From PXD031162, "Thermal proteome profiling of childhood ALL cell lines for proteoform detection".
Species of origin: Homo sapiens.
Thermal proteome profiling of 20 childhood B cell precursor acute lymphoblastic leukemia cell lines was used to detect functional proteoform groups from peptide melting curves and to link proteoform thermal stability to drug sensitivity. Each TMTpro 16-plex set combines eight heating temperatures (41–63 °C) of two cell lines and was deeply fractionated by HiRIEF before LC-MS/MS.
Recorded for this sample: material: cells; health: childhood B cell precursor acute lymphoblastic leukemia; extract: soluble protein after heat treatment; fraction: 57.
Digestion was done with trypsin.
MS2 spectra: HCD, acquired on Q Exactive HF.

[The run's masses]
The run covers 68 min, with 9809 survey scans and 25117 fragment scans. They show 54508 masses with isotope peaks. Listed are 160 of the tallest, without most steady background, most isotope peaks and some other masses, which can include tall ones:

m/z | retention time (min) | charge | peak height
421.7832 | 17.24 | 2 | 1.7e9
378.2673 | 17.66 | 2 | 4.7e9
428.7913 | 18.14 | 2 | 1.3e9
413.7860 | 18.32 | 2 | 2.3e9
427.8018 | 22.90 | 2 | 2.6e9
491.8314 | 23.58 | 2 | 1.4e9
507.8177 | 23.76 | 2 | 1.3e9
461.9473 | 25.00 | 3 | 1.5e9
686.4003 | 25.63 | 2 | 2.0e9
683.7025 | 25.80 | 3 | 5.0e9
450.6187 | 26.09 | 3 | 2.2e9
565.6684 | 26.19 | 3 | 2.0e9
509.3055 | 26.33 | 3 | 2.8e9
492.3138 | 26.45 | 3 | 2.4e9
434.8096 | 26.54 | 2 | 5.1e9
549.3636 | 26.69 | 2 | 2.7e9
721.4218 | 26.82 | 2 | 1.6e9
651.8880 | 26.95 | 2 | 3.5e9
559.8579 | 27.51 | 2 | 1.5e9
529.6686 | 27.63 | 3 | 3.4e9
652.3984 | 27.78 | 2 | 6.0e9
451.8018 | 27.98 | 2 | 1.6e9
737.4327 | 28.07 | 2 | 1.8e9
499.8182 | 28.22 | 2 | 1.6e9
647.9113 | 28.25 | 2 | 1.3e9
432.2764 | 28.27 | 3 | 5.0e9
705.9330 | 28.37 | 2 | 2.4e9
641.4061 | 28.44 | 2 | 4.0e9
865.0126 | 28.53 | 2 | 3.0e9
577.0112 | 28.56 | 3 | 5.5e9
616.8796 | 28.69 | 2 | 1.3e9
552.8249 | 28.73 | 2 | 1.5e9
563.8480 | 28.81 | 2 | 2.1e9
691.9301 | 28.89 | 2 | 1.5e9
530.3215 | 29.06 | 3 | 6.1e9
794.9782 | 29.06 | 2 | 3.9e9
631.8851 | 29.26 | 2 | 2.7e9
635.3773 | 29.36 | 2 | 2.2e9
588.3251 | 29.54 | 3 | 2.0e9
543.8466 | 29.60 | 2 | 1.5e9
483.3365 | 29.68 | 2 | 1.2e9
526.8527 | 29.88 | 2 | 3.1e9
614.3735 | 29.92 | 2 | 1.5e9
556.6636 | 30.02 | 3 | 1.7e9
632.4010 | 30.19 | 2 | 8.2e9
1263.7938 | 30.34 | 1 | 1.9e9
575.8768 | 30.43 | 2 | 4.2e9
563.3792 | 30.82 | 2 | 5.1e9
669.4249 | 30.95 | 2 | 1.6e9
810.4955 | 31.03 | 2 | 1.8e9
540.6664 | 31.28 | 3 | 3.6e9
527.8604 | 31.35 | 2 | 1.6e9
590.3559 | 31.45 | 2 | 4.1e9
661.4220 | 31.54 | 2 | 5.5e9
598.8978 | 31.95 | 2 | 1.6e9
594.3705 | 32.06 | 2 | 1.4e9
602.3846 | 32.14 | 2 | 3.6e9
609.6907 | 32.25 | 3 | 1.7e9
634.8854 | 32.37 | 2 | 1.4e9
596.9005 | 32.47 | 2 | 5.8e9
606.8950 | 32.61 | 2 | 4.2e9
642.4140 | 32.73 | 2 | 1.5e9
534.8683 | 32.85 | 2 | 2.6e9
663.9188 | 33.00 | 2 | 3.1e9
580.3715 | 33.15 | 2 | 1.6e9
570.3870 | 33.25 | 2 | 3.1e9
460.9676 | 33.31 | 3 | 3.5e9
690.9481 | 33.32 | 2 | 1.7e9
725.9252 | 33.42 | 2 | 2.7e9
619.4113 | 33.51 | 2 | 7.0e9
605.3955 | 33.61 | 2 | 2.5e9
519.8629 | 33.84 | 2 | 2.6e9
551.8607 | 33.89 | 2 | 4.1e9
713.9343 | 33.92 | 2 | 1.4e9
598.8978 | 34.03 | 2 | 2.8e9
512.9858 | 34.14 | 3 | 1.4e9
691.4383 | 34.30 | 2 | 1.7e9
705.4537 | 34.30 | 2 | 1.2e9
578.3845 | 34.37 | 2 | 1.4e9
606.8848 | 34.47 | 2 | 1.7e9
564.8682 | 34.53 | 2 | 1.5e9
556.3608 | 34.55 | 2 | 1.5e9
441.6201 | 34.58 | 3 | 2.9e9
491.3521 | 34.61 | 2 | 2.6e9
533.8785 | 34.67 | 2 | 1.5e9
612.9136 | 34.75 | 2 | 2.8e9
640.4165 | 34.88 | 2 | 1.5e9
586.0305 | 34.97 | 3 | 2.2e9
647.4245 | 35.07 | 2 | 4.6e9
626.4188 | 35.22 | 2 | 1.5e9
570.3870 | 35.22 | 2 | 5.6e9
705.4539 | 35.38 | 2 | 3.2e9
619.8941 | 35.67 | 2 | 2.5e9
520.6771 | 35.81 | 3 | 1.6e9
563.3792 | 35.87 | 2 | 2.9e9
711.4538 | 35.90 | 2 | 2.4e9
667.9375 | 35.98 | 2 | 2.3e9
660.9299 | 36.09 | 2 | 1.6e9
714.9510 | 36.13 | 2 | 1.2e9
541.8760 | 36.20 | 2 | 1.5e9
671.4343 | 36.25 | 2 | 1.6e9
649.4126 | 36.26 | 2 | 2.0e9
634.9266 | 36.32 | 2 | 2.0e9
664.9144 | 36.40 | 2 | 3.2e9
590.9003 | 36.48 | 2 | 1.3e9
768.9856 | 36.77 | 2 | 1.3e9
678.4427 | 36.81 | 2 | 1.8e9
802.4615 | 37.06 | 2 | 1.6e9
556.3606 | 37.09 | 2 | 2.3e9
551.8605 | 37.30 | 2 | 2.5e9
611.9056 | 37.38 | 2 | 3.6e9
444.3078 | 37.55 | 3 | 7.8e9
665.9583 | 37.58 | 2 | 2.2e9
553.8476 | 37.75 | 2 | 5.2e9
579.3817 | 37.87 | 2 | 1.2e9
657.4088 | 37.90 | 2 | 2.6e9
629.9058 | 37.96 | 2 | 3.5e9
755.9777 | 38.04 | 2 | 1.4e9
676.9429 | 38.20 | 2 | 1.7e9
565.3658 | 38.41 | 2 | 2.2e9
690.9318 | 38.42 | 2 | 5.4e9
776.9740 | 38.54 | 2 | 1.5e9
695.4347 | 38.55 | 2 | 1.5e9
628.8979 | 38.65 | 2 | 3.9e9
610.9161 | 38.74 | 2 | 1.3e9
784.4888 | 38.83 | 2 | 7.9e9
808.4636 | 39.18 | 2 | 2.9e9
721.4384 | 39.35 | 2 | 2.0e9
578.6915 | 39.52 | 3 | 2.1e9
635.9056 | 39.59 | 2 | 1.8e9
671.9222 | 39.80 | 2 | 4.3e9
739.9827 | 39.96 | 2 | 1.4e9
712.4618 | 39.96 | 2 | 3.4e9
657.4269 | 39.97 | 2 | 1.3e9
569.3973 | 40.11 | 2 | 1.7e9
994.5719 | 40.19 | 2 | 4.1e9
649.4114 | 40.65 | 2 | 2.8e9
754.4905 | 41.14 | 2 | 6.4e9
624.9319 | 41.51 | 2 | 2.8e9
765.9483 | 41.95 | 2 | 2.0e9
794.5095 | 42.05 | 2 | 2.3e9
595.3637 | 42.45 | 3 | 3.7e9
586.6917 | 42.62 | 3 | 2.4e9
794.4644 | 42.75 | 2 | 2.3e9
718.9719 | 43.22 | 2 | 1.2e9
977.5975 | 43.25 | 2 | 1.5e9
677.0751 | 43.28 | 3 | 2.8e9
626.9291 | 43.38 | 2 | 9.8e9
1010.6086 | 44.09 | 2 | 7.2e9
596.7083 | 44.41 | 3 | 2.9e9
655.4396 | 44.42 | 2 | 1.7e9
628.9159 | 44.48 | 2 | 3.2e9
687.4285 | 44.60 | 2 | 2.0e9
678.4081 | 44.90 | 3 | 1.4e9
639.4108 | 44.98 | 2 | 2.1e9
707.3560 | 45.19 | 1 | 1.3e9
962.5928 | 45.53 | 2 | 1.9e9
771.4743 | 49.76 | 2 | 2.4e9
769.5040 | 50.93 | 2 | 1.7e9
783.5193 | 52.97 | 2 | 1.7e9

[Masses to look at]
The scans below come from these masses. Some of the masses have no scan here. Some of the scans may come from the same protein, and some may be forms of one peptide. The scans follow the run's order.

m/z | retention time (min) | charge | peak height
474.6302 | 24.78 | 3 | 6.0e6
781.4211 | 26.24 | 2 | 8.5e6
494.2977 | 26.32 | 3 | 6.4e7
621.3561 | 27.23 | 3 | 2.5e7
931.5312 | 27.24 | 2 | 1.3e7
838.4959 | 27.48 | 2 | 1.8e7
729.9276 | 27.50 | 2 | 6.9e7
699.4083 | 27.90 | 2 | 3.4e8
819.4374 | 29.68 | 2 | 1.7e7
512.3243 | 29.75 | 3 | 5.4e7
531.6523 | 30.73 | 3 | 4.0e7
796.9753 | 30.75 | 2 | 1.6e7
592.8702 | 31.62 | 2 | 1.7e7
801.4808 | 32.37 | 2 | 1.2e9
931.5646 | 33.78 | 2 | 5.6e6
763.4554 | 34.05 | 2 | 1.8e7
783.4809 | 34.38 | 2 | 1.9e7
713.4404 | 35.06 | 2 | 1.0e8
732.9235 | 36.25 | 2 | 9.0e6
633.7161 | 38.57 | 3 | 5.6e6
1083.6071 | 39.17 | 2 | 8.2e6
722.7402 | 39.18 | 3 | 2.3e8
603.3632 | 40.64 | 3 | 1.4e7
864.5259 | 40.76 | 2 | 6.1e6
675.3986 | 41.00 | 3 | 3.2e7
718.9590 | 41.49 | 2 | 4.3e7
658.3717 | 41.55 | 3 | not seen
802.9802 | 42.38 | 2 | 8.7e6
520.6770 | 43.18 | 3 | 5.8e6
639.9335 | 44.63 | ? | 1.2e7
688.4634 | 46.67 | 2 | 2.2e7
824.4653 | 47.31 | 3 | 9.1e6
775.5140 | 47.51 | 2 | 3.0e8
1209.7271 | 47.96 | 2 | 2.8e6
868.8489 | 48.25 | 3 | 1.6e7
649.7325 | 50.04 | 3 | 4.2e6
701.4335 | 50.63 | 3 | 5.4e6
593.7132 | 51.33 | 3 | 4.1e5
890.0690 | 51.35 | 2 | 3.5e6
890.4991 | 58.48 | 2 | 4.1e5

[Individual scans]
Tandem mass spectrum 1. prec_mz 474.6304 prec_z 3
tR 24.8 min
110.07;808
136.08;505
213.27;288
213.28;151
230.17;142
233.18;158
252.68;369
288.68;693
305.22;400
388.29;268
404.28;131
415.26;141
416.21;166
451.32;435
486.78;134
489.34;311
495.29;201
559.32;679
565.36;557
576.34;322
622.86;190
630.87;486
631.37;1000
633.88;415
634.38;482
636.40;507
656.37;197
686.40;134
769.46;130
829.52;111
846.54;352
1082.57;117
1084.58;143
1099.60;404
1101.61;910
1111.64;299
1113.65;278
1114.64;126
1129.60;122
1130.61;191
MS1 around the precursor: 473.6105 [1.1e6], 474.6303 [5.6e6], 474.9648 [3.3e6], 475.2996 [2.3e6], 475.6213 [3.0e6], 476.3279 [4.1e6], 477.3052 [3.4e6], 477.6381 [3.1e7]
Rank 1: (+304.21)-RDPLANK(+304.21) (secure, 98%)
Protein: Dehydrogenase/reductase SDR family member 4 (DHRS4, Q9BTZ2)
Explained peaks: 288.68 [b2^2+]; 305.22 [cleaved tag]; 415.26 [y5-NH3^2+]; 451.32 [y1]; 559.32 [b2-NH3]; 565.36 [y2]; 576.34 [b2]; 636.40 [y3]; 656.37 [b3-NH3]; 769.46 [b4-NH3]; 846.54 [y5]

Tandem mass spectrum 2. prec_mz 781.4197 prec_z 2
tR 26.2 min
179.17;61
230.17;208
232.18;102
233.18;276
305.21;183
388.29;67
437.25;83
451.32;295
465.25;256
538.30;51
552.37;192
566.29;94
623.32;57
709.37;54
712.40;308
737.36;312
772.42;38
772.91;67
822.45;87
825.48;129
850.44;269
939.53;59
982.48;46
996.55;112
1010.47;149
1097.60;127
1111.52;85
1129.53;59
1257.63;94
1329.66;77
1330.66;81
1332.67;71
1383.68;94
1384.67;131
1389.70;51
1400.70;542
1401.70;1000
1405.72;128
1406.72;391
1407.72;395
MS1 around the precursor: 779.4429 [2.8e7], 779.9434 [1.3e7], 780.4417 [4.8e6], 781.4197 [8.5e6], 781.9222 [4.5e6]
Rank 1: (+304.21)-C(+57.02)TGNLC(+57.02)TK(+304.21) (secure, 99%)
Protein: Vacuolar protein sorting-associated protein 29 (VPS29, Q9UBQ0)
Explained peaks: 305.21 [cleaved tag]; 437.25 [a1]; 451.32 [y1]; 465.25 [b1]; 538.30 [a2]; 552.37 [y2]; 566.29 [b2]; 623.32 [b3]; 709.37 [a4]; 712.40 [y3]; 737.36 [b4]; 772.42 [prec-H2O^2+]; 772.91 [prec-NH3^2+]; 822.45 [a5]; 825.48 [y4]; 850.44 [b5]; 939.53 [y5]; 982.48 [a6]; 996.55 [y6]; 1010.47 [b6]; 1097.60 [y7]; 1111.52 [b7]

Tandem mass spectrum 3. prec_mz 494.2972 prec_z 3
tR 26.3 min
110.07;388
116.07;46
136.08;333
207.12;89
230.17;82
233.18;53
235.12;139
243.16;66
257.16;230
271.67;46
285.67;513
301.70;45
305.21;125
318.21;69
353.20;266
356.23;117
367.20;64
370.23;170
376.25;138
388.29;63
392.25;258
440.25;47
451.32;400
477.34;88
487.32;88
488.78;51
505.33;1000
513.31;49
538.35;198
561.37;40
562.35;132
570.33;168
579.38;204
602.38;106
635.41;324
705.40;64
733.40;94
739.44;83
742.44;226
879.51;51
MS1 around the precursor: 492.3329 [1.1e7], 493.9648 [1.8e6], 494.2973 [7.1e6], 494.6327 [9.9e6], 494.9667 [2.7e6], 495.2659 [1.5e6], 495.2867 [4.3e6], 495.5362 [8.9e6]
Rank 1: (+304.21)-SLPHYQK(+304.21) (secure, 99%)
Protein: Matrin-3 (MATR3, P43243)
Explained peaks: 110.07 [imm(H)]; 136.08 [imm(Y)]; 207.12 [internal PH-CO]; 235.12 [internal PH]; 305.21 [cleaved tag]; 370.23 [b4^2+]; 392.25 [b1]; 440.25 [y4^2+]; 451.32 [y1]; 477.34 [a2]; 487.32 [b2-H2O]; 488.78 [y5^2+]; 505.33 [b2]; 561.37 [y2-H2O]; 562.35 [y2-NH3]; 579.38 [y2]; 602.38 [b3]; 739.44 [b4]; 742.44 [y3]; 879.51 [y4]

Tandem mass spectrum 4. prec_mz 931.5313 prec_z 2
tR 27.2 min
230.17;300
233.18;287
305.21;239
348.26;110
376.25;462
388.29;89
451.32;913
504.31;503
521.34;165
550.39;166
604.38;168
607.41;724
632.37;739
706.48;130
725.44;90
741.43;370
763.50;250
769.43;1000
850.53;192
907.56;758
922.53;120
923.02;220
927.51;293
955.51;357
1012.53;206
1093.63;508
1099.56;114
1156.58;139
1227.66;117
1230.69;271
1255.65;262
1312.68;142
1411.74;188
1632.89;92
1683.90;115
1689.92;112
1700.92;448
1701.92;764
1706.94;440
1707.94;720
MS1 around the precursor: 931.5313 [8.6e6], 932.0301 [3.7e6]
Rank 1: (+304.21)-AQQHWGSGVGVK(+304.21) (secure, 99%)
Protein: DNA polymerase delta subunit 2 (POLD2, P49005)
Explained peaks: 305.21 [cleaved tag]; 348.26 [a1]; 376.25 [b1]; 451.32 [y1]; 504.31 [b2]; 550.39 [y2]; 604.38 [a3]; 607.41 [y3]; 632.37 [b3]; 706.48 [y4]; 741.43 [a4]; 763.50 [y5]; 769.43 [b4]; 850.53 [y6]; 907.56 [y7]; 922.53 [prec-H2O^2+]; 923.02 [prec-NH3^2+]; 927.51 [a5]; 955.51 [b5]; 1012.53 [b6]; 1093.63 [y8]; 1099.56 [b7]; 1156.58 [b8]; 1227.66 [a9]; 1230.69 [y9]; 1255.65 [b9]; 1312.68 [b10]; 1411.74 [b11]

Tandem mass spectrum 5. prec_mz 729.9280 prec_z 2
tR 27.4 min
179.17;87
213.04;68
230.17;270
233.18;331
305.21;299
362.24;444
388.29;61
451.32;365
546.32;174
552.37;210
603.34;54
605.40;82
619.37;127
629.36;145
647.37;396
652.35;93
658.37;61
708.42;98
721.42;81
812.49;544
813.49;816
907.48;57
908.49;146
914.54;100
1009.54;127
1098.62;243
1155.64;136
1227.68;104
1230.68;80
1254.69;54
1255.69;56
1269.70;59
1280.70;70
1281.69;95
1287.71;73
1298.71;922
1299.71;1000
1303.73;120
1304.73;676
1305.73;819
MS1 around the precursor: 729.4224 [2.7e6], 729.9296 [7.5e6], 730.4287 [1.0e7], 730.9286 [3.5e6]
Rank 1: (+304.21)-GPSTPYTK(+304.21) (secure, 98%)
Protein: SWI/SNF complex subunit SMARCC2 (SMARCC2, Q8TAQ2)
Explained peaks: 305.21 [cleaved tag]; 362.24 [b1]; 451.32 [y1]; 546.32 [b3]; 552.37 [y2]; 619.37 [a4]; 629.36 [b4-H2O]; 647.37 [b4]; 812.49 [y4]; 907.48 [b6]

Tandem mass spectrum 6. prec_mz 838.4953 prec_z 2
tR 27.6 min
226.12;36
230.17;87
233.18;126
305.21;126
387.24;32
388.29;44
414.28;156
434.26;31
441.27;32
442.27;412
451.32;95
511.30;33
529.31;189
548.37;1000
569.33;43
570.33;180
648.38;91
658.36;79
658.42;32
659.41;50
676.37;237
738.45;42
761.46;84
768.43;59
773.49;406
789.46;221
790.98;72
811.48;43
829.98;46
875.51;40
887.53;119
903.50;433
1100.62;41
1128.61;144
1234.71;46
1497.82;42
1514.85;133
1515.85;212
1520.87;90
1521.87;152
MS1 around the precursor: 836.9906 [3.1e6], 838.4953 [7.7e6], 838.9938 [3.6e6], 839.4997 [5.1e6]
Rank 1: (+304.21)-HSFINPQPK(+304.21) (secure, 99%)
Protein: eIF-2-alpha kinase GCN2 (EIF2AK4, Q9P2K8)
Explained peaks: 226.12 [internal PQ]; 305.21 [cleaved tag]; 414.28 [a1]; 442.27 [b1]; 451.32 [y1]; 511.30 [b2-H2O]; 529.31 [b2]; 548.37 [y2]; 648.38 [a3]; 658.36 [b3-H2O]; 658.42 [y3-H2O]; 659.41 [y3-NH3]; 676.37 [b3]; 761.46 [a4]; 773.49 [y4]; 789.46 [b4]; 829.98 [prec-NH3^2+]; 875.51 [a5]; 887.53 [y5]; 903.50 [b5]; 1100.62 [a7]; 1128.61 [b7]; 1234.71 [y8]

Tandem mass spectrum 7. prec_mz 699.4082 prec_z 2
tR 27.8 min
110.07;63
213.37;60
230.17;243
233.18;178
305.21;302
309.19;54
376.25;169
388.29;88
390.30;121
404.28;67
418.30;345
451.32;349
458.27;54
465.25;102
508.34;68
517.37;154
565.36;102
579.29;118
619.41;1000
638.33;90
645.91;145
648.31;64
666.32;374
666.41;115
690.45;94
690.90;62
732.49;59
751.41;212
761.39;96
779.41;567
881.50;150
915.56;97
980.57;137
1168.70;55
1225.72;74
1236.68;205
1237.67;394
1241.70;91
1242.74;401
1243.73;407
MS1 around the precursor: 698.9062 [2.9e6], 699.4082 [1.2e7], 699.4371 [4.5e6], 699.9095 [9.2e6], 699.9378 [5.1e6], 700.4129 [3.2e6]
Rank 1: (+304.21)-C(+57.02)NSLPAK(+304.21) (secure, 99%)
Protein: Vacuolar protein sorting-associated protein 29 (VPS29, Q9UBQ0)
Explained peaks: 305.21 [cleaved tag]; 451.32 [y1]; 465.25 [b1]; 579.29 [b2]; 619.41 [y3]; 638.33 [a3]; 648.31 [b3-H2O]; 666.32 [b3]; 690.90 [prec-NH3^2+]; 732.49 [y4]; 751.41 [a4]; 761.39 [b4-H2O]; 779.41 [b4]; 915.56 [y6-H2O]

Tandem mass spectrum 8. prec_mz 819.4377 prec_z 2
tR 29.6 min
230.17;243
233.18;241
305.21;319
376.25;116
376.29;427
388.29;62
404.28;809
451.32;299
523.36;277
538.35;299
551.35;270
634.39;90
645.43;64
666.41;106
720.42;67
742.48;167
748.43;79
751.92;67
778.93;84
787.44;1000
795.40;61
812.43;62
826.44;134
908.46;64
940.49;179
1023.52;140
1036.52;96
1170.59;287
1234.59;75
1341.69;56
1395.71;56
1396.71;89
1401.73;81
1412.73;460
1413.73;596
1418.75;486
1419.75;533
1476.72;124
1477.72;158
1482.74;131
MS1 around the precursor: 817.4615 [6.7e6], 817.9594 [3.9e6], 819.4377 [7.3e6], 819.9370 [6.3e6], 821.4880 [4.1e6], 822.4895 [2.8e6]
Rank 1: (+304.21)-VFM(+15.99)NC(+57.02)QSK(+304.21) (secure, 99%)
Protein: UDP-glucose:glycoprotein glucosyltransferase 1 (UGGT1, Q9NYU2)
Explained peaks: 305.21 [cleaved tag]; 376.29 [a1]; 404.28 [b1]; 451.32 [y1]; 523.36 [a2]; 538.35 [y2]; 551.35 [b2]; 634.39 [b3-CH4SO]; 666.41 [y3]; 748.43 [b4-CH4SO]; 787.44 [prec-CH4SO^2+]; 795.40 [b4-NH3]; 812.43 [b4]; 826.44 [y4]; 908.46 [b5-CH4SO]; 940.49 [y5]; 1023.52 [y6-CH4SO]; 1036.52 [b6-CH4SO]; 1170.59 [y7-CH4SO]; 1234.59 [y7]

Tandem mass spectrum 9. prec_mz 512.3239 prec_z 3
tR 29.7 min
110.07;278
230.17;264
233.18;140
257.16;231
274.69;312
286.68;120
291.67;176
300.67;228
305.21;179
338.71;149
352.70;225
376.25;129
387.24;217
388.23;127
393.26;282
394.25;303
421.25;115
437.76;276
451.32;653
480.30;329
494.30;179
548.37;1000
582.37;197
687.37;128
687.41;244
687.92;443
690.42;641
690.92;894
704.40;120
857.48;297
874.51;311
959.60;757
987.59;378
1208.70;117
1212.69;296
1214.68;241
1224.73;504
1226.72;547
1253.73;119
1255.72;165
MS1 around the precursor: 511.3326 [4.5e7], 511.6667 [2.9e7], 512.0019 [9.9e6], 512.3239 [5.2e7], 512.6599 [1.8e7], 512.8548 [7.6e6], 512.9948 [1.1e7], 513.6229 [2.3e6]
Rank 1: (+304.21)-RNELGLPK(+304.21) (secure, 98%)
Protein: Proto-oncogene vav (VAV1, P15498)
Explained peaks: 274.69 [y2^2+]; 305.21 [cleaved tag]; 352.70 [b3^2+]; 437.76 [b5^2+]; 451.32 [y1]; 494.30 [b6^2+]; 548.37 [y2]; 704.40 [b3]; 857.48 [b5-NH3]; 874.51 [b5]; 959.60 [a6]; 987.59 [b6]

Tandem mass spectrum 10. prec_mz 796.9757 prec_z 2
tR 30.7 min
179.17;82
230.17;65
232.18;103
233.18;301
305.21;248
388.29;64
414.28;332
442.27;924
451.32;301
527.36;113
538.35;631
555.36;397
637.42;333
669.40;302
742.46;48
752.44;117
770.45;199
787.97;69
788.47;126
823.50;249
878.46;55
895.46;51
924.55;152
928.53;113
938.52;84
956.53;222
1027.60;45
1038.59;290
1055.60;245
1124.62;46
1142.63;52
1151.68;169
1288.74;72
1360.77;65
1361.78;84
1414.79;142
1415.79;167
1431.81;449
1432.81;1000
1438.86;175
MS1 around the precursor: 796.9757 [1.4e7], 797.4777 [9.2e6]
Rank 1: (+304.21)-HINTWVSK(+304.21) (secure, 99%)
Protein: Serpin B9 (SERPINB9, P50453)
Explained peaks: 305.21 [cleaved tag]; 414.28 [a1]; 442.27 [b1]; 451.32 [y1]; 527.36 [a2]; 538.35 [y2]; 555.36 [b2]; 637.42 [y3]; 669.40 [b3]; 742.46 [a4]; 752.44 [b4-H2O]; 770.45 [b4]; 787.97 [prec-H2O^2+]; 788.47 [prec-NH3^2+]; 823.50 [y4]; 924.55 [y5]; 928.53 [a5]; 938.52 [b5-H2O]; 956.53 [b5]; 1027.60 [a6]; 1038.59 [y6]; 1055.60 [b6]; 1124.62 [b7-H2O]; 1142.63 [b7]; 1151.68 [y7]

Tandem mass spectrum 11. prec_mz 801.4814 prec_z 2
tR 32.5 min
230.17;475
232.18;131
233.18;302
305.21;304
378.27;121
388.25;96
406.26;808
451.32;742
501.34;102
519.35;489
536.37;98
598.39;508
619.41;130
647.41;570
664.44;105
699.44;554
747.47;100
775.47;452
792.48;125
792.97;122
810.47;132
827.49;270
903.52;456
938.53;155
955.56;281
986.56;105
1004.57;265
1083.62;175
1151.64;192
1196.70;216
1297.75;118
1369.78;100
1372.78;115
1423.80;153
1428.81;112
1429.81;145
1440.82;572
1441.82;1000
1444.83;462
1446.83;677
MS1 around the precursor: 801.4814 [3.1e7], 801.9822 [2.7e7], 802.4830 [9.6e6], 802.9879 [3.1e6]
Rank 1: (+304.21)-TLQQQTFK(+304.21) (secure, 99%)
Protein: UV excision repair protein RAD23 homolog B (RAD23B, P54727) (or a close relative)
Explained peaks: 305.21 [cleaved tag]; 378.27 [a1]; 406.26 [b1]; 451.32 [y1]; 501.34 [b2-H2O]; 519.35 [b2]; 598.39 [y2]; 619.41 [a3]; 647.41 [b3]; 699.44 [y3]; 747.47 [a4]; 775.47 [b4]; 792.97 [prec-NH3^2+]; 810.47 [y4-NH3]; 827.49 [y4]; 903.52 [b5]; 938.53 [y5-NH3]; 955.56 [y5]; 986.56 [b6-H2O]; 1004.57 [b6]; 1083.62 [y6]; 1151.64 [b7]; 1196.70 [y7]

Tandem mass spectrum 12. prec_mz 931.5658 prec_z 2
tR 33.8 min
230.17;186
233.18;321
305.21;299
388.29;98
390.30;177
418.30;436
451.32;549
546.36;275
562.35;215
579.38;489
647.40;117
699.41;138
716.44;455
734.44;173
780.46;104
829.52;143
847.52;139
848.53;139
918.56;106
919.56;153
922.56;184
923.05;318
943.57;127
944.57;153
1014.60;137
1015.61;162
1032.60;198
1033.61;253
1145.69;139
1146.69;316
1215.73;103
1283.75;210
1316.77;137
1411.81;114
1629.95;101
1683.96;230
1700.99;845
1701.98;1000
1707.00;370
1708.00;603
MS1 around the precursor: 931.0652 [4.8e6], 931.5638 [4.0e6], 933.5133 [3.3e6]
Rank 1: (+304.21)-LQTSLANLHQK(+304.21) isolated at M+1 (secure, 99%)
Protein: eIF-2-alpha kinase GCN2 (EIF2AK4, Q9P2K8)
Explained peaks: 305.21 [cleaved tag]; 390.30 [a1]; 418.30 [b1]; 451.32 [y1]; 546.36 [b2]; 562.35 [y2-NH3]; 579.38 [y2]; 647.40 [b3]; 699.41 [y3-NH3]; 716.44 [y3]; 734.44 [b4]; 829.52 [y4]; 847.52 [b5]; 848.53 [b5 isotope]; 918.56 [b6]; 919.56 [b6 isotope]; 943.57 [y5]; 944.57 [y5 isotope]; 1014.60 [y6]; 1015.61 [y6 isotope]; 1032.60 [b7]; 1033.61 [b7 isotope]; 1145.69 [b8]; 1146.69 [b8 isotope]

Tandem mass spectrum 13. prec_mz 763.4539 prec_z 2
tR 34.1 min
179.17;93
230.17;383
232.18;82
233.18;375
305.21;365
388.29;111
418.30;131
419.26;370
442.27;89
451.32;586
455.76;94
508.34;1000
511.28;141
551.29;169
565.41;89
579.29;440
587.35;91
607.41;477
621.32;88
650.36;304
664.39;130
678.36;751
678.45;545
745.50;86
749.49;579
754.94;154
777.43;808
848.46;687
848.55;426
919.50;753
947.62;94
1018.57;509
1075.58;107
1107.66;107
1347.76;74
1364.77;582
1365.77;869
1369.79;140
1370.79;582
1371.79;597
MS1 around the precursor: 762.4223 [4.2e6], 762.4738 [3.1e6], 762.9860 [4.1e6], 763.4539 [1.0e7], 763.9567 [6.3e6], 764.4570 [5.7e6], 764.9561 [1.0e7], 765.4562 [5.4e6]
Rank 1: (+304.21)-NC(+57.02)VVAAVGK(+304.21) (secure, 99%)
Protein: WD repeat-containing protein 41 (WDR41, Q9HAD4)
Explained peaks: 305.21 [cleaved tag]; 419.26 [b1]; 451.32 [y1]; 508.34 [y2]; 551.29 [a2]; 579.29 [b2]; 607.41 [y3]; 650.36 [a3]; 678.36 [b3]; 678.45 [y4]; 749.49 [y5]; 754.94 [prec-NH3^2+]; 777.43 [b4]; 848.46 [b5]; 848.55 [y6]; 919.50 [b6]; 947.62 [y7]; 1018.57 [b7]; 1075.58 [b8]; 1107.66 [y8]

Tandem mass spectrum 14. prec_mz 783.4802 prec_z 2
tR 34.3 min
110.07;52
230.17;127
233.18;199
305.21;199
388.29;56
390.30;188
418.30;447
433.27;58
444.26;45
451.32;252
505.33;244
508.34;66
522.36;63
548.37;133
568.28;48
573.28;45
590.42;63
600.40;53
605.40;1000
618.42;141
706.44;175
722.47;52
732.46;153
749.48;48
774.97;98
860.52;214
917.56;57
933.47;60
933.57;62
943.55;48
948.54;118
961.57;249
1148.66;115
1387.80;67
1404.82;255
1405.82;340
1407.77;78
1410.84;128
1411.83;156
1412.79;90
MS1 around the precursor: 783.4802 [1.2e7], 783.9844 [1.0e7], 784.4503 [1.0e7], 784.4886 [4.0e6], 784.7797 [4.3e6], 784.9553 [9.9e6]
Rank 1: (+304.21)-ISINQTPGK(+304.21) (secure, 99%)
Protein: LIM domain only protein 7 (LMO7, Q8WWI1)
Explained peaks: 305.21 [cleaved tag]; 390.30 [a1]; 418.30 [b1]; 451.32 [y1]; 505.33 [b2]; 508.34 [y2]; 590.42 [a3]; 600.40 [b3-H2O]; 605.40 [y3]; 618.42 [b3]; 706.44 [y4]; 732.46 [b4]; 774.97 [prec-NH3^2+]; 860.52 [b5]; 933.57 [a6]; 943.55 [b6-H2O]; 948.54 [y6]; 961.57 [b6]; 1148.66 [y8]

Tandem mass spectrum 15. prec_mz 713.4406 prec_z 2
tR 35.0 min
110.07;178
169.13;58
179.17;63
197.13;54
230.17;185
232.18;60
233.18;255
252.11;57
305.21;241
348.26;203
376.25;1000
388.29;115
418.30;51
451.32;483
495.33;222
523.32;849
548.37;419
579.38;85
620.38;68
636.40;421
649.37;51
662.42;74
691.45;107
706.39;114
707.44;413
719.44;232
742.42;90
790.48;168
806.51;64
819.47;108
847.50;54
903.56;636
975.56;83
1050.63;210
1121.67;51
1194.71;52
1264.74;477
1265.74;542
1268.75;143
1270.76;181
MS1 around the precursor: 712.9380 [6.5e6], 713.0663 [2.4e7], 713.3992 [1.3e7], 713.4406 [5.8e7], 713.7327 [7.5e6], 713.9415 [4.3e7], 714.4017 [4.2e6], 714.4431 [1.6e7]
Rank 1: (+304.21)-AFPVAGQK(+304.21) (secure, 99%)
Protein: UV excision repair protein RAD23 homolog B (RAD23B, P54727) (or a close relative)
Explained peaks: 169.13 [internal PV-CO]; 197.13 [internal PV]; 305.21 [cleaved tag]; 348.26 [a1]; 376.25 [b1]; 451.32 [y1]; 495.33 [a2]; 523.32 [b2]; 579.38 [y2]; 620.38 [b3]; 636.40 [y3]; 691.45 [a4]; 707.44 [y4]; 719.44 [b4]; 790.48 [b5]; 806.51 [y5]; 847.50 [b6]; 903.56 [y6]; 975.56 [b7]; 1050.63 [y7]

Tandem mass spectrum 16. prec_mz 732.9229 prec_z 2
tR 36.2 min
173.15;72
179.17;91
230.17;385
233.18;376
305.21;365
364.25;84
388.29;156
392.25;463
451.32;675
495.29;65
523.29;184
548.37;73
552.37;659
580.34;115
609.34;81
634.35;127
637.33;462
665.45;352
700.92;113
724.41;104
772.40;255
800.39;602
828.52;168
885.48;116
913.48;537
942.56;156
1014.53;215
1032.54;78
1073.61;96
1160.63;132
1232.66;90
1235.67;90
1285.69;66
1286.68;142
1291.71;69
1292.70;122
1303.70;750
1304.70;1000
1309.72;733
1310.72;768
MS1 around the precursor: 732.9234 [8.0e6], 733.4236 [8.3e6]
Rank 1: (+304.21)-SMNYLTK(+304.21) (secure, 99%)
Protein: UDP-glucose:glycoprotein glucosyltransferase 1 (UGGT1, Q9NYU2)
Explained peaks: 305.21 [cleaved tag]; 364.25 [a1]; 392.25 [b1]; 451.32 [y1]; 495.29 [a2]; 523.29 [b2]; 552.37 [y2]; 609.34 [a3]; 637.33 [b3]; 665.45 [y3]; 724.41 [prec-NH3^2+]; 772.40 [a4]; 800.39 [b4]; 828.52 [y4]; 885.48 [a5]; 913.48 [b5]; 942.56 [y5]; 1014.53 [b6]; 1073.61 [y6]

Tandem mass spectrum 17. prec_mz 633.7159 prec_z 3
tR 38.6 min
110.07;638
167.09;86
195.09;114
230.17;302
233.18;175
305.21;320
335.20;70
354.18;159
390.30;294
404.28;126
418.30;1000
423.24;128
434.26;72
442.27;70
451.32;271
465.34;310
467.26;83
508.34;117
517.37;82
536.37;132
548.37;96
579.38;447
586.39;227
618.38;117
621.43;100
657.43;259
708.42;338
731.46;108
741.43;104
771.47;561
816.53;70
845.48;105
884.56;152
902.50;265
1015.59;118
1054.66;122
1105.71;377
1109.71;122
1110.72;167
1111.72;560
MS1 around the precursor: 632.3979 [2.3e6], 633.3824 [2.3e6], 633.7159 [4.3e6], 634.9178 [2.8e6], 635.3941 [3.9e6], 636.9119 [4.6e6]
Rank 1: no confident match

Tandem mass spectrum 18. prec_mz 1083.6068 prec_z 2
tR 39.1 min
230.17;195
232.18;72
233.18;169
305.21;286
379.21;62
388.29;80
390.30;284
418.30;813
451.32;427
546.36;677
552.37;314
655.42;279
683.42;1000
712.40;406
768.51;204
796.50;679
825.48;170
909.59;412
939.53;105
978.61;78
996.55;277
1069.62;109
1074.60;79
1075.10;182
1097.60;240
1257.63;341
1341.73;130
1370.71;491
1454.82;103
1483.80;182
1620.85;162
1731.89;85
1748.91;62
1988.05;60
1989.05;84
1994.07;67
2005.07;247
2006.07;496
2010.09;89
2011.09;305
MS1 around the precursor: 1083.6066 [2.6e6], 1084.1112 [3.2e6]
Compared with scan 2, this peptide measures about 604.37 Da heavier. Shared peaks include scan 2's y1, y2, y3, y4, y5, y6 and y7. Shifted by that mass: scan 2's b1 to 1069.62 (b6 here), b4 to 1341.73 (b9 here), b5 to 1454.82 (b10 here).
Rank 1: (+304.21)-IQHILC(+57.02)TGNLC(+57.02)TK(+304.21) (secure, 99%)
Protein: Vacuolar protein sorting-associated protein 29 (VPS29, Q9UBQ0)
Explained peaks: 305.21 [cleaved tag]; 379.21 [internal QHI]; 390.30 [a1]; 418.30 [b1]; 451.32 [y1]; 546.36 [b2]; 552.37 [y2]; 655.42 [a3]; 683.42 [b3]; 712.40 [y3]; 768.51 [a4]; 796.50 [b4]; 825.48 [y4]; 909.59 [b5]; 939.53 [y5]; 996.55 [y6]; 1069.62 [b6]; 1074.60 [prec-H2O^2+]; 1075.10 [prec-NH3^2+]; 1097.60 [y7]; 1257.63 [y8]; 1341.73 [b9]; 1370.71 [y9]; 1454.82 [b10]; 1483.80 [y10]; 1620.85 [y11]; 1731.89 [y12-NH3]; 1748.91 [y12]

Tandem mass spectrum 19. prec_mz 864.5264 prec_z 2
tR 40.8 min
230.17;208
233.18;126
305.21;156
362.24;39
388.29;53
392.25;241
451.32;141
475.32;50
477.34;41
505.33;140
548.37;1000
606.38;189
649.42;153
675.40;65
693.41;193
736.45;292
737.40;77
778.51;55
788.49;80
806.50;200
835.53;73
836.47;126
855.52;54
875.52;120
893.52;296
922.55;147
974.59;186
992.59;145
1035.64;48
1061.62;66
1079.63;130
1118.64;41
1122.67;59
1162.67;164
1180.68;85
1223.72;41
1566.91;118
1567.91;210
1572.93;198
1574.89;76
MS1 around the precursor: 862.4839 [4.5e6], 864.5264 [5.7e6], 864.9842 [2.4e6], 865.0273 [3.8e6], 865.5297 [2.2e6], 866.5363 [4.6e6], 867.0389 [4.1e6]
Rank 1: (+304.21)-SLTSLSVSTPK(+304.21) (secure, 99%)
Protein: SCY1-like protein 2 (SCYL2, Q6P3W7)
Explained peaks: 305.21 [cleaved tag]; 392.25 [b1]; 451.32 [y1]; 477.34 [a2]; 505.33 [b2]; 548.37 [y2]; 606.38 [b3]; 649.42 [y3]; 675.40 [b4-H2O]; 693.41 [b4]; 736.45 [y4]; 788.49 [b5-H2O]; 806.50 [b5]; 835.53 [y5]; 855.52 [prec-H2O^2+]; 875.52 [b6-H2O]; 893.52 [b6]; 922.55 [y6]; 974.59 [b7-H2O]; 992.59 [b7]; 1035.64 [y7]; 1061.62 [b8-H2O]; 1079.63 [b8]; 1122.67 [y8]; 1162.67 [b9-H2O]; 1180.68 [b9]; 1223.72 [y9]

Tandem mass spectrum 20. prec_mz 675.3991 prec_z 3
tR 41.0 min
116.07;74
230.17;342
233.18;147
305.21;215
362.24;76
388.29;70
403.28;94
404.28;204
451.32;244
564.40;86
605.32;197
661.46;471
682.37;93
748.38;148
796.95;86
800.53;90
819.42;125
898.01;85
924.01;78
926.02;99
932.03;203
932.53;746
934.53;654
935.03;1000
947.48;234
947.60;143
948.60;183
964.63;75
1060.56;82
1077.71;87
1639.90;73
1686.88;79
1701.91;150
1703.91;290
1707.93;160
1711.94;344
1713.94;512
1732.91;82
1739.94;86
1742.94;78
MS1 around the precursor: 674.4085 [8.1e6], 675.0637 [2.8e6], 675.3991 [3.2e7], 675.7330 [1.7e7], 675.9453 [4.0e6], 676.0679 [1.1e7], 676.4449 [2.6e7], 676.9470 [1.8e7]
Rank 1: (+304.21)-GNEE(+14.02)AQIFRPLK(+304.21) (probable, 90%)
Protein: 116 kDa U5 small nuclear ribonucleoprotein component (EFTUD2, Q15029)
Explained peaks: 305.21 [cleaved tag]; 362.24 [b1]; 451.32 [y1]; 564.40 [y2]; 605.32 [b3]; 661.46 [y3]; 682.37 [b9^2+]; 748.38 [b4]; 800.53 [y4-NH3]; 819.42 [b5]; 947.48 [b6]; 947.60 [y5-NH3]; 964.63 [y5]; 1060.56 [b7]; 1077.71 [y6]

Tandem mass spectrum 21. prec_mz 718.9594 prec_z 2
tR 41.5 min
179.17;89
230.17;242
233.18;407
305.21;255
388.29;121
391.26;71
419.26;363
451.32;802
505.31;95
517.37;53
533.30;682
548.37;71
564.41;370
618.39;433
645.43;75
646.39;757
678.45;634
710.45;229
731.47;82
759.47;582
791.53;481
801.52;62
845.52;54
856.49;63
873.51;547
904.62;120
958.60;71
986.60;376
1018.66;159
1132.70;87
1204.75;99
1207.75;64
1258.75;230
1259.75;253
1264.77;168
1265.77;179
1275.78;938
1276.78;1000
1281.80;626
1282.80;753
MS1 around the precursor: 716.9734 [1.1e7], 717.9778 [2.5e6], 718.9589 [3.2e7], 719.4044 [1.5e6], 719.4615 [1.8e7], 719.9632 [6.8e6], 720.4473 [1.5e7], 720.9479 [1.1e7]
Rank 1: (+304.21)-NNILNLK(+304.21) (secure, 99%)
Protein: eIF-2-alpha kinase GCN2 (EIF2AK4, Q9P2K8)
Explained peaks: 305.21 [cleaved tag]; 391.26 [a1]; 419.26 [b1]; 451.32 [y1]; 505.31 [a2]; 533.30 [b2]; 564.41 [y2]; 618.39 [a3]; 646.39 [b3]; 678.45 [y3]; 710.45 [prec-NH3^2+]; 731.47 [a4]; 759.47 [b4]; 791.53 [y4]; 845.52 [a5]; 856.49 [b5-NH3]; 873.51 [b5]; 904.62 [y5]; 958.60 [a6]; 986.60 [b6]; 1018.66 [y6]

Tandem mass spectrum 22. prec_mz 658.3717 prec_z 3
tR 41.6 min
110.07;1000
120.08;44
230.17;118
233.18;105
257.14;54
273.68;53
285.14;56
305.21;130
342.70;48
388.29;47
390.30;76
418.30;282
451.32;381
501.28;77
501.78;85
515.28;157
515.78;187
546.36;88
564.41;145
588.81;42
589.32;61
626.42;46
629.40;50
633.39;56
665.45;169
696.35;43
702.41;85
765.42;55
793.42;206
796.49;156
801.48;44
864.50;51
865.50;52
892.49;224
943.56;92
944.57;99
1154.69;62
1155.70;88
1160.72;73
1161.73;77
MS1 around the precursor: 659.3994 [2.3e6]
Rank 1: (+304.21)-IQSC(+57.02)VHFMTLK(+304.21) isolated at M+1 (secure, 99%)
Protein: THO complex subunit 5 (THOC5, Q13769)
Explained peaks: 110.07 [imm(H)]; 120.08 [imm(F)]; 257.14 [internal HF-CO]; 285.14 [internal HF]; 305.21 [cleaved tag]; 390.30 [a1]; 418.30 [b1]; 451.32 [y1]; 515.28 [b6^2+]; 515.78 [b6^2+ isotope]; 546.36 [b2]; 564.41 [y2]; 588.81 [b7^2+]; 589.32 [b7^2+ isotope]; 633.39 [b3]; 665.45 [y3]; 765.42 [a4]; 793.42 [b4]; 796.49 [y4]; 864.50 [a5]; 865.50 [a5 isotope]; 892.49 [b5]; 943.56 [y5]; 944.57 [y5 isotope]

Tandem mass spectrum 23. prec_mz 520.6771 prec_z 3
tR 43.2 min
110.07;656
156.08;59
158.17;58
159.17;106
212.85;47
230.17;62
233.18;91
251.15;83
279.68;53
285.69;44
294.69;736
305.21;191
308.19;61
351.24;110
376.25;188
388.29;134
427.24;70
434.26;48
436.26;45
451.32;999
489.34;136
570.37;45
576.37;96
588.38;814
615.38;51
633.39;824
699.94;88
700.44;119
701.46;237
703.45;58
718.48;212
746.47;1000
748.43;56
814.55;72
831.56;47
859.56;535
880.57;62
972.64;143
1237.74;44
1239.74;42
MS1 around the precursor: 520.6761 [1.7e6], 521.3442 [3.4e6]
Rank 1: (+304.21)-ALSGLLLHK(+304.21) (secure, 99%)
Protein: snRNA-activating protein complex subunit 4 (SNAPC4, Q5SXM2)
Explained peaks: 110.07 [imm(H)]; 251.15 [internal LH]; 294.69 [y2^2+]; 305.21 [cleaved tag]; 351.24 [y3^2+]; 376.25 [b1]; 451.32 [y1]; 489.34 [b2]; 570.37 [y2-H2O]; 576.37 [b3]; 588.38 [y2]; 615.38 [b4-H2O]; 633.39 [b4]; 701.46 [y3]; 718.48 [a5]; 746.47 [b5]; 814.55 [y4]; 831.56 [a6]; 859.56 [b6]; 972.64 [b7]

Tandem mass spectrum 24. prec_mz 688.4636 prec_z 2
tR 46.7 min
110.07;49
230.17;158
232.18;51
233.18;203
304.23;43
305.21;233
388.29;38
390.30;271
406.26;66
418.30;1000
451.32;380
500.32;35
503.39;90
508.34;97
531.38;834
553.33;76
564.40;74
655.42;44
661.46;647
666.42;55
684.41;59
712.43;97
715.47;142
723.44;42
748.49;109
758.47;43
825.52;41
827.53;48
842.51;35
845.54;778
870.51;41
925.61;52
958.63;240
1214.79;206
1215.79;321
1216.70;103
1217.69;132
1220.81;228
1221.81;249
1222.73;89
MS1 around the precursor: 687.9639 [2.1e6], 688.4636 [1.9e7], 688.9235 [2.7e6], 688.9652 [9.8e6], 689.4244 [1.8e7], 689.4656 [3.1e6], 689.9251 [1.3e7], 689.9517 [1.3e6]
Rank 1: (+304.21)-LLPSPLK(+304.21) (secure, 99%)
Protein: Integrator complex subunit 9 (INTS9, Q9NV88)
Explained peaks: 305.21 [cleaved tag]; 390.30 [a1]; 418.30 [b1]; 451.32 [y1]; 503.39 [a2]; 531.38 [b2]; 564.40 [y2]; 661.46 [y3]; 715.47 [b4]; 748.49 [y4]; 827.53 [y5-H2O]; 845.54 [y5]; 925.61 [b6]; 958.63 [y6]

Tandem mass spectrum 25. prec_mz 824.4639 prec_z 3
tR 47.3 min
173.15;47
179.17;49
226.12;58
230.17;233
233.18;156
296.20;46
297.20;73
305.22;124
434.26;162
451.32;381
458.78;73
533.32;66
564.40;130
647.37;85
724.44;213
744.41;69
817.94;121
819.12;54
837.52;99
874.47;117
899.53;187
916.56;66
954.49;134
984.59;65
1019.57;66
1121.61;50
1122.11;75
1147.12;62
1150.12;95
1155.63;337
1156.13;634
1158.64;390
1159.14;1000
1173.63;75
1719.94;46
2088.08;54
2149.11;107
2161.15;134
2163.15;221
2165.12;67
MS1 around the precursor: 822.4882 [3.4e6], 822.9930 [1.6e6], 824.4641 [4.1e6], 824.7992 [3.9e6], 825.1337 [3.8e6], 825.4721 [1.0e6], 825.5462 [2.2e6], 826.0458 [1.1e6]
Rank 1: (+304.21)-EVNLRPQMSQFLC(+57.02)LK(+304.21) (secure, 99%)
Protein: Proto-oncogene vav (VAV1, P15498)
Explained peaks: 305.22 [cleaved tag]; 434.26 [b1]; 451.32 [y1]; 458.78 [b5^2+]; 533.32 [b2]; 564.40 [y2]; 647.37 [b3]; 724.44 [y3]; 744.41 [b10^2+]; 817.94 [b11^2+]; 837.52 [y4]; 874.47 [b12^2+]; 899.53 [b5-NH3]; 916.56 [b5]; 954.49 [b13^2+]; 984.59 [y5]; 1019.57 [y14^2+]

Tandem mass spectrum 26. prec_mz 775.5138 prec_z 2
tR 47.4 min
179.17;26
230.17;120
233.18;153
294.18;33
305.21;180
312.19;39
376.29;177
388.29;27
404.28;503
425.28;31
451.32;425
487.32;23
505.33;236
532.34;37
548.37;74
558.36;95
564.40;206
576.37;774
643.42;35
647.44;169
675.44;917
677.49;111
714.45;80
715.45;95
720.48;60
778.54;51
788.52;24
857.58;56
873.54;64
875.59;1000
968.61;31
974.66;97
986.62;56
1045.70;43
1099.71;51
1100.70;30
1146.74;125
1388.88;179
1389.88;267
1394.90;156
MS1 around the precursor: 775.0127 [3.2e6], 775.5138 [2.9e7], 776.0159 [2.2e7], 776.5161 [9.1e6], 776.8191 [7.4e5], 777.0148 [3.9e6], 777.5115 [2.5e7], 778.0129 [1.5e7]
Rank 1: (+304.21)-VTAVPTLLK(+304.21) (secure, 99%)
Protein: Thioredoxin domain-containing protein 17 (TXNDC17, Q9BRA2)
Explained peaks: 294.18 [internal PTL-H2O]; 305.21 [cleaved tag]; 312.19 [internal PTL]; 376.29 [a1]; 404.28 [b1]; 425.28 [internal PTLL]; 451.32 [y1]; 487.32 [b2-H2O]; 505.33 [b2]; 548.37 [a3]; 558.36 [b3-H2O]; 564.40 [y2]; 576.37 [b3]; 647.44 [a4]; 675.44 [b4]; 677.49 [y3]; 778.54 [y4]; 857.58 [y5-H2O]; 873.54 [b6]; 875.59 [y5]; 968.61 [b7-H2O]; 974.66 [y6]; 986.62 [b7]; 1045.70 [y7]; 1099.71 [b8]; 1146.74 [y8]

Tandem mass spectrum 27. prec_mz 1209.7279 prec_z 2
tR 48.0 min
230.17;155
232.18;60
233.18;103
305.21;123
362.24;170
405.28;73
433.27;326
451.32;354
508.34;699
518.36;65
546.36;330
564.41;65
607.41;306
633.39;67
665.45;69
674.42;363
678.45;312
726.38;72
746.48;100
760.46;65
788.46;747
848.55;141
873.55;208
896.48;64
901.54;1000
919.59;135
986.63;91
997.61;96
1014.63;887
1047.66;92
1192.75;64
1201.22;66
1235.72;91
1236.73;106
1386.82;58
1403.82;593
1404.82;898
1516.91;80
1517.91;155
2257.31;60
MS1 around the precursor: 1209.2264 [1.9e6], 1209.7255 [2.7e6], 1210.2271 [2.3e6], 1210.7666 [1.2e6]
Rank 1: not identified

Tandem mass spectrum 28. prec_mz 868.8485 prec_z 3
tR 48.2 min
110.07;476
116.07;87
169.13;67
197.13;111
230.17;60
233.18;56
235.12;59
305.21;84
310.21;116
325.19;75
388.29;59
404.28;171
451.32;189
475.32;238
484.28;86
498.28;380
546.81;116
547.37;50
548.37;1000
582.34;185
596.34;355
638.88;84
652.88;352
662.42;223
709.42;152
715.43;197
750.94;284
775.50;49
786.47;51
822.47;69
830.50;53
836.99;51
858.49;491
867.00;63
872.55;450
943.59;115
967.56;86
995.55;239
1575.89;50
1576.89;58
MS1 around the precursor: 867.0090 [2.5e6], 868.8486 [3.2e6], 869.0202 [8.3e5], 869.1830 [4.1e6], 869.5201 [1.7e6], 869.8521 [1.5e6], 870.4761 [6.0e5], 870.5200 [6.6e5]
Rank 1: (+304.21)-VAPE(+14.02)E(+14.02)HPILLTEAPLNPK(+304.21) (probable, 90%)
Protein: POTE ankyrin domain family member E (POTEE, Q6S8J3) (or a close relative)
Explained peaks: 110.07 [imm(H)]; 235.12 [internal HP]; 305.21 [cleaved tag]; 325.19 [internal PLN]; 404.28 [b1]; 451.32 [y1]; 475.32 [b2]; 498.28 [b6^2+]; 546.81 [b7^2+]; 548.37 [y2]; 662.42 [y3]; 715.43 [b4]; 775.50 [y4]; 822.47 [b12-H2O^2+]; 830.50 [a5]; 858.49 [b5]; 867.00 [b13^2+]; 872.55 [y5]; 943.59 [y6]; 967.56 [a6]; 995.55 [b6]

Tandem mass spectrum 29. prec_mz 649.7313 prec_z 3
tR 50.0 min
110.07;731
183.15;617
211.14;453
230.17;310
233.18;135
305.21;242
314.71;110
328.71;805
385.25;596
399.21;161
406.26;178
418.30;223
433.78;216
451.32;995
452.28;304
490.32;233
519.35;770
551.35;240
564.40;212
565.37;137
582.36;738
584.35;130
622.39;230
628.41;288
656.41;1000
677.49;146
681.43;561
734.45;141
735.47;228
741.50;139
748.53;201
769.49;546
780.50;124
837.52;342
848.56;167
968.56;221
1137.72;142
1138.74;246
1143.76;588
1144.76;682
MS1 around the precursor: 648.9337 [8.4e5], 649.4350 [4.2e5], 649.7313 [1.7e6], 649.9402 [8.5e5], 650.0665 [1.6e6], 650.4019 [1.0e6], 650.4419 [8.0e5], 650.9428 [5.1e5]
Rank 1: (+304.21)-TLHLPIMGVVMK(+304.21) (secure, 99%)
Protein: Protein DENND6A (DENND6A, Q8IWF6)
Explained peaks: 110.07 [imm(H)]; 183.15 [internal LP-CO]; 211.14 [internal LP]; 305.21 [cleaved tag]; 328.71 [b3^2+]; 385.25 [b4^2+]; 399.21 [internal PIMG]; 406.26 [b1]; 433.78 [b5^2+]; 451.32 [y1]; 490.32 [b6^2+]; 519.35 [b2]; 582.36 [y2]; 584.35 [b8^2+]; 628.41 [a3]; 656.41 [b3]; 681.43 [y3]; 741.50 [a4]; 769.49 [b4]; 780.50 [y4]; 837.52 [y5]; 968.56 [y6]

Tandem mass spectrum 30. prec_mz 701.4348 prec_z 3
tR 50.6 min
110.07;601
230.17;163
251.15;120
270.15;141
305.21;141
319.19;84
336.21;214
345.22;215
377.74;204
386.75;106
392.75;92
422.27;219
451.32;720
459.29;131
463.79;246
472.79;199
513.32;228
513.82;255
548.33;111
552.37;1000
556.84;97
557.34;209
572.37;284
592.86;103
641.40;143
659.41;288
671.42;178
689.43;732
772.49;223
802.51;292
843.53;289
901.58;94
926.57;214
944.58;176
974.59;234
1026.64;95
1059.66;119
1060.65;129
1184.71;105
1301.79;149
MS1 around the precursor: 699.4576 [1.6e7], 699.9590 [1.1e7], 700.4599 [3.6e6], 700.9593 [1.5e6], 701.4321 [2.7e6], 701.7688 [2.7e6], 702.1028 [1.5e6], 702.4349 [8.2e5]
Rank 1: (+304.21)-PGISLATVSAVLHTK(+304.21) (secure, 99%)
Protein: Integrator complex subunit 9 (INTS9, Q9NV88)
Explained peaks: 110.07 [imm(H)]; 251.15 [internal LH]; 305.21 [cleaved tag]; 336.21 [y3-H2O^2+]; 345.22 [y3^2+]; 392.75 [y4-H2O^2+]; 451.32 [y1]; 459.29 [b2]; 552.37 [y2]; 572.37 [b3]; 641.40 [b4-H2O]; 659.41 [b4]; 671.42 [y3-H2O]; 689.43 [y3]; 772.49 [b5]; 802.51 [y4]; 843.53 [b6]; 901.58 [y5]; 926.57 [b7-H2O]; 944.58 [b7]; 1059.66 [y7]; 1060.65 [y7 isotope]

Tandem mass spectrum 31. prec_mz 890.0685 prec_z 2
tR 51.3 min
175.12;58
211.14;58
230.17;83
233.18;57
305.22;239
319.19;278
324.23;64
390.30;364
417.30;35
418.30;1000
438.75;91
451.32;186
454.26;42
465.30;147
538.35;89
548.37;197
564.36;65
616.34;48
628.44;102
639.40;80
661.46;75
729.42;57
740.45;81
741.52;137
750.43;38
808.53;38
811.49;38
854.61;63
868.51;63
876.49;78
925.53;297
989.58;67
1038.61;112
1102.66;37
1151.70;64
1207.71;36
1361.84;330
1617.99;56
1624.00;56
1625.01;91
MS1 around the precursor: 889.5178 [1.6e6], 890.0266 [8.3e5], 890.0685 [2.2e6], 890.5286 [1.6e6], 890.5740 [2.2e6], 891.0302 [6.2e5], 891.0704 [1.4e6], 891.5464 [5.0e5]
Rank 1: (+304.21)-IPLLIGGATTSK(+304.21) (secure, 99%)
Protein: Methionine synthase (MTR, Q99707)
Explained peaks: 211.14 [internal PL]; 305.22 [cleaved tag]; 324.23 [internal PLL]; 390.30 [a1]; 418.30 [b1]; 451.32 [y1]; 454.26 [y7-H2O^2+]; 538.35 [y2]; 628.44 [b3]; 639.40 [y3]; 740.45 [y4]; 741.52 [b4]; 811.49 [y5]; 854.61 [b5]; 868.51 [y6]; 925.53 [y7]; 1038.61 [y8]; 1151.70 [y9]; 1361.84 [y11]

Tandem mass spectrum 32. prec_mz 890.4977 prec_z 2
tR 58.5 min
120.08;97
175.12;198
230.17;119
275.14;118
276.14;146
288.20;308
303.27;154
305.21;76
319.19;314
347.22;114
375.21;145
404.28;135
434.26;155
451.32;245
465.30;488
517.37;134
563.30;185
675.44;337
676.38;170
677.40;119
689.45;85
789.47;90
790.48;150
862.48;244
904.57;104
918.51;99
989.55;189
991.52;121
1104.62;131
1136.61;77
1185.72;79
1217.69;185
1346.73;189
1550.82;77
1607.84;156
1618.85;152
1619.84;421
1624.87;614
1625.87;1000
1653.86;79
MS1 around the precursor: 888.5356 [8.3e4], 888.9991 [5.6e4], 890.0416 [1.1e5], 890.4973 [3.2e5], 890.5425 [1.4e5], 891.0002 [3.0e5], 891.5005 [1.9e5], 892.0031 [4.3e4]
Rank 1: (+304.21)-EEIIEAFVQELR (secure, 99%)
Protein: Vasodilator-stimulated phosphoprotein (VASP, P50552)
Explained peaks: 120.08 [imm(F)]; 175.12 [y1]; 288.20 [y2]; 305.21 [cleaved tag]; 434.26 [b1]; 563.30 [b2]; 676.38 [b3]; 789.47 [b4]; 862.48 [y7]; 918.51 [b5]; 989.55 [b6]; 991.52 [y8]; 1104.62 [y9]; 1136.61 [b7]; 1217.69 [y10]; 1346.73 [y11]

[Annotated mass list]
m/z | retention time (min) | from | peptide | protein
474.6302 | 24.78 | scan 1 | (+304.21)-RDPLANK(+304.21) | DHRS4
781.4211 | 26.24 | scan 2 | (+304.21)-C(+57.02)TGNLC(+57.02)TK(+304.21) | VPS29
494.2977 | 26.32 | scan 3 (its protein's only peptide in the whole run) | (+304.21)-SLPHYQK(+304.21) | MATR3 (rests on one peptide)
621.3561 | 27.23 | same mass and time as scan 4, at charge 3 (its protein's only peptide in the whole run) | (+304.21)-AQQHWGSGVGVK(+304.21) | POLD2 (rests on one peptide)
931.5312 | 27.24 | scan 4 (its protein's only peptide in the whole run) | (+304.21)-AQQHWGSGVGVK(+304.21) | POLD2 (rests on one peptide)
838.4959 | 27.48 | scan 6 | (+304.21)-HSFINPQPK(+304.21) | EIF2AK4
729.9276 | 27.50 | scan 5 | (+304.21)-GPSTPYTK(+304.21) | SMARCC2
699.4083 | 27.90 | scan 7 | (+304.21)-C(+57.02)NSLPAK(+304.21) | VPS29
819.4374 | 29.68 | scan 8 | (+304.21)-VFM(+15.99)NC(+57.02)QSK(+304.21) | UGGT1
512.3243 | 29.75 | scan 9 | (+304.21)-RNELGLPK(+304.21) | VAV1
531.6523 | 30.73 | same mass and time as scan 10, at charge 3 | (+304.21)-HINTWVSK(+304.21) | SERPINB9
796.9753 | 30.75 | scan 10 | (+304.21)-HINTWVSK(+304.21) | SERPINB9
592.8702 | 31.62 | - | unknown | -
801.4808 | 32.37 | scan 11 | (+304.21)-TLQQQTFK(+304.21) | RAD23B (or a close relative)
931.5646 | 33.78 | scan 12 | (+304.21)-LQTSLANLHQK(+304.21) isolated at M+1 | EIF2AK4
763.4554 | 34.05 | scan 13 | (+304.21)-NC(+57.02)VVAAVGK(+304.21) | WDR41
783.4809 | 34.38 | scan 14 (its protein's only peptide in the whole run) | (+304.21)-ISINQTPGK(+304.21) | LMO7 (rests on one peptide)
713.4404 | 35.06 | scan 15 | (+304.21)-AFPVAGQK(+304.21) | RAD23B (or a close relative)
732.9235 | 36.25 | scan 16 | (+304.21)-SMNYLTK(+304.21) | UGGT1
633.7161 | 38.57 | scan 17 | unknown | -
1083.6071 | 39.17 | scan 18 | (+304.21)-IQHILC(+57.02)TGNLC(+57.02)TK(+304.21) | VPS29
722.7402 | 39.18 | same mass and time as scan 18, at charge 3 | (+304.21)-IQHILC(+57.02)TGNLC(+57.02)TK(+304.21) | VPS29
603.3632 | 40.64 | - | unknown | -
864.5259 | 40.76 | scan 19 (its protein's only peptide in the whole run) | (+304.21)-SLTSLSVSTPK(+304.21) | SCYL2 (rests on one peptide)
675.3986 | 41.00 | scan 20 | (+304.21)-GNEE(+14.02)AQIFRPLK(+304.21) | EFTUD2
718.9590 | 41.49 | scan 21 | (+304.21)-NNILNLK(+304.21) | EIF2AK4
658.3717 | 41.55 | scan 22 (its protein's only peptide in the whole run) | (+304.21)-IQSC(+57.02)VHFMTLK(+304.21) isolated at M+1 | THOC5 (rests on one peptide)
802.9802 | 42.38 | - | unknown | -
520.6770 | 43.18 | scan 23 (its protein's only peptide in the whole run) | (+304.21)-ALSGLLLHK(+304.21) | SNAPC4 (rests on one peptide)
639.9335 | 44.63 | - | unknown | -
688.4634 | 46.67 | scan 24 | (+304.21)-LLPSPLK(+304.21) | INTS9
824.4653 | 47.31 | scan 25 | (+304.21)-EVNLRPQMSQFLC(+57.02)LK(+304.21) | VAV1
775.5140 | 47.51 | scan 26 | (+304.21)-VTAVPTLLK(+304.21) | TXNDC17
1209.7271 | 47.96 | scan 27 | unknown | -
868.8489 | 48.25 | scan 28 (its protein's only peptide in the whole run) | (+304.21)-VAPE(+14.02)E(+14.02)HPILLTEAPLNPK(+304.21) | POTEE (or a close relative) (rests on one peptide)
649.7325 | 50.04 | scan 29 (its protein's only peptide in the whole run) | (+304.21)-TLHLPIMGVVMK(+304.21) | DENND6A (rests on one peptide)
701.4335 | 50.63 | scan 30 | (+304.21)-PGISLATVSAVLHTK(+304.21) | INTS9
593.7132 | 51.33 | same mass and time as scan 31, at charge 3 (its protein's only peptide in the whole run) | (+304.21)-IPLLIGGATTSK(+304.21) | MTR (rests on one peptide)
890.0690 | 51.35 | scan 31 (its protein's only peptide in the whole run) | (+304.21)-IPLLIGGATTSK(+304.21) | MTR (rests on one peptide)
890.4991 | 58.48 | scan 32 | (+304.21)-EEIIEAFVQELR | VASP

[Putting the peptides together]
- Scans 2, 7 and 18: 3 peptides of Vacuolar protein sorting-associated protein 29 (VPS29, Q9UBQ0). These scans cover residues 15-21 and 31-43 of its 182 residues.
- Scans 6, 12 and 21: 3 peptides of eIF-2-alpha kinase GCN2 (EIF2AK4, Q9P2K8). These scans cover residues 536-544, 1129-1135 and 1558-1568 of its 1649 residues.
- Scans 8 and 16: 2 peptides of UDP-glucose:glycoprotein glucosyltransferase 1 (UGGT1, Q9NYU2). These scans cover residues 738-744 and 1020-1027 of its 1555 residues.
- Scans 9 and 25: 2 peptides of Proto-oncogene vav (VAV1, P15498). These scans cover residues 59-73 and 589-596 of its 845 residues.
- Scans 11 and 15: 2 peptides of UV excision repair protein RAD23 homolog B (RAD23B, P54727). These scans cover residues 7-14 and 38-45 of its 409 residues. Each could also come from a close relative.
- Scans 24 and 30: 2 peptides of Integrator complex subunit 9 (INTS9, Q9NV88). These scans cover residues 164-170 and 533-547 of its 658 residues.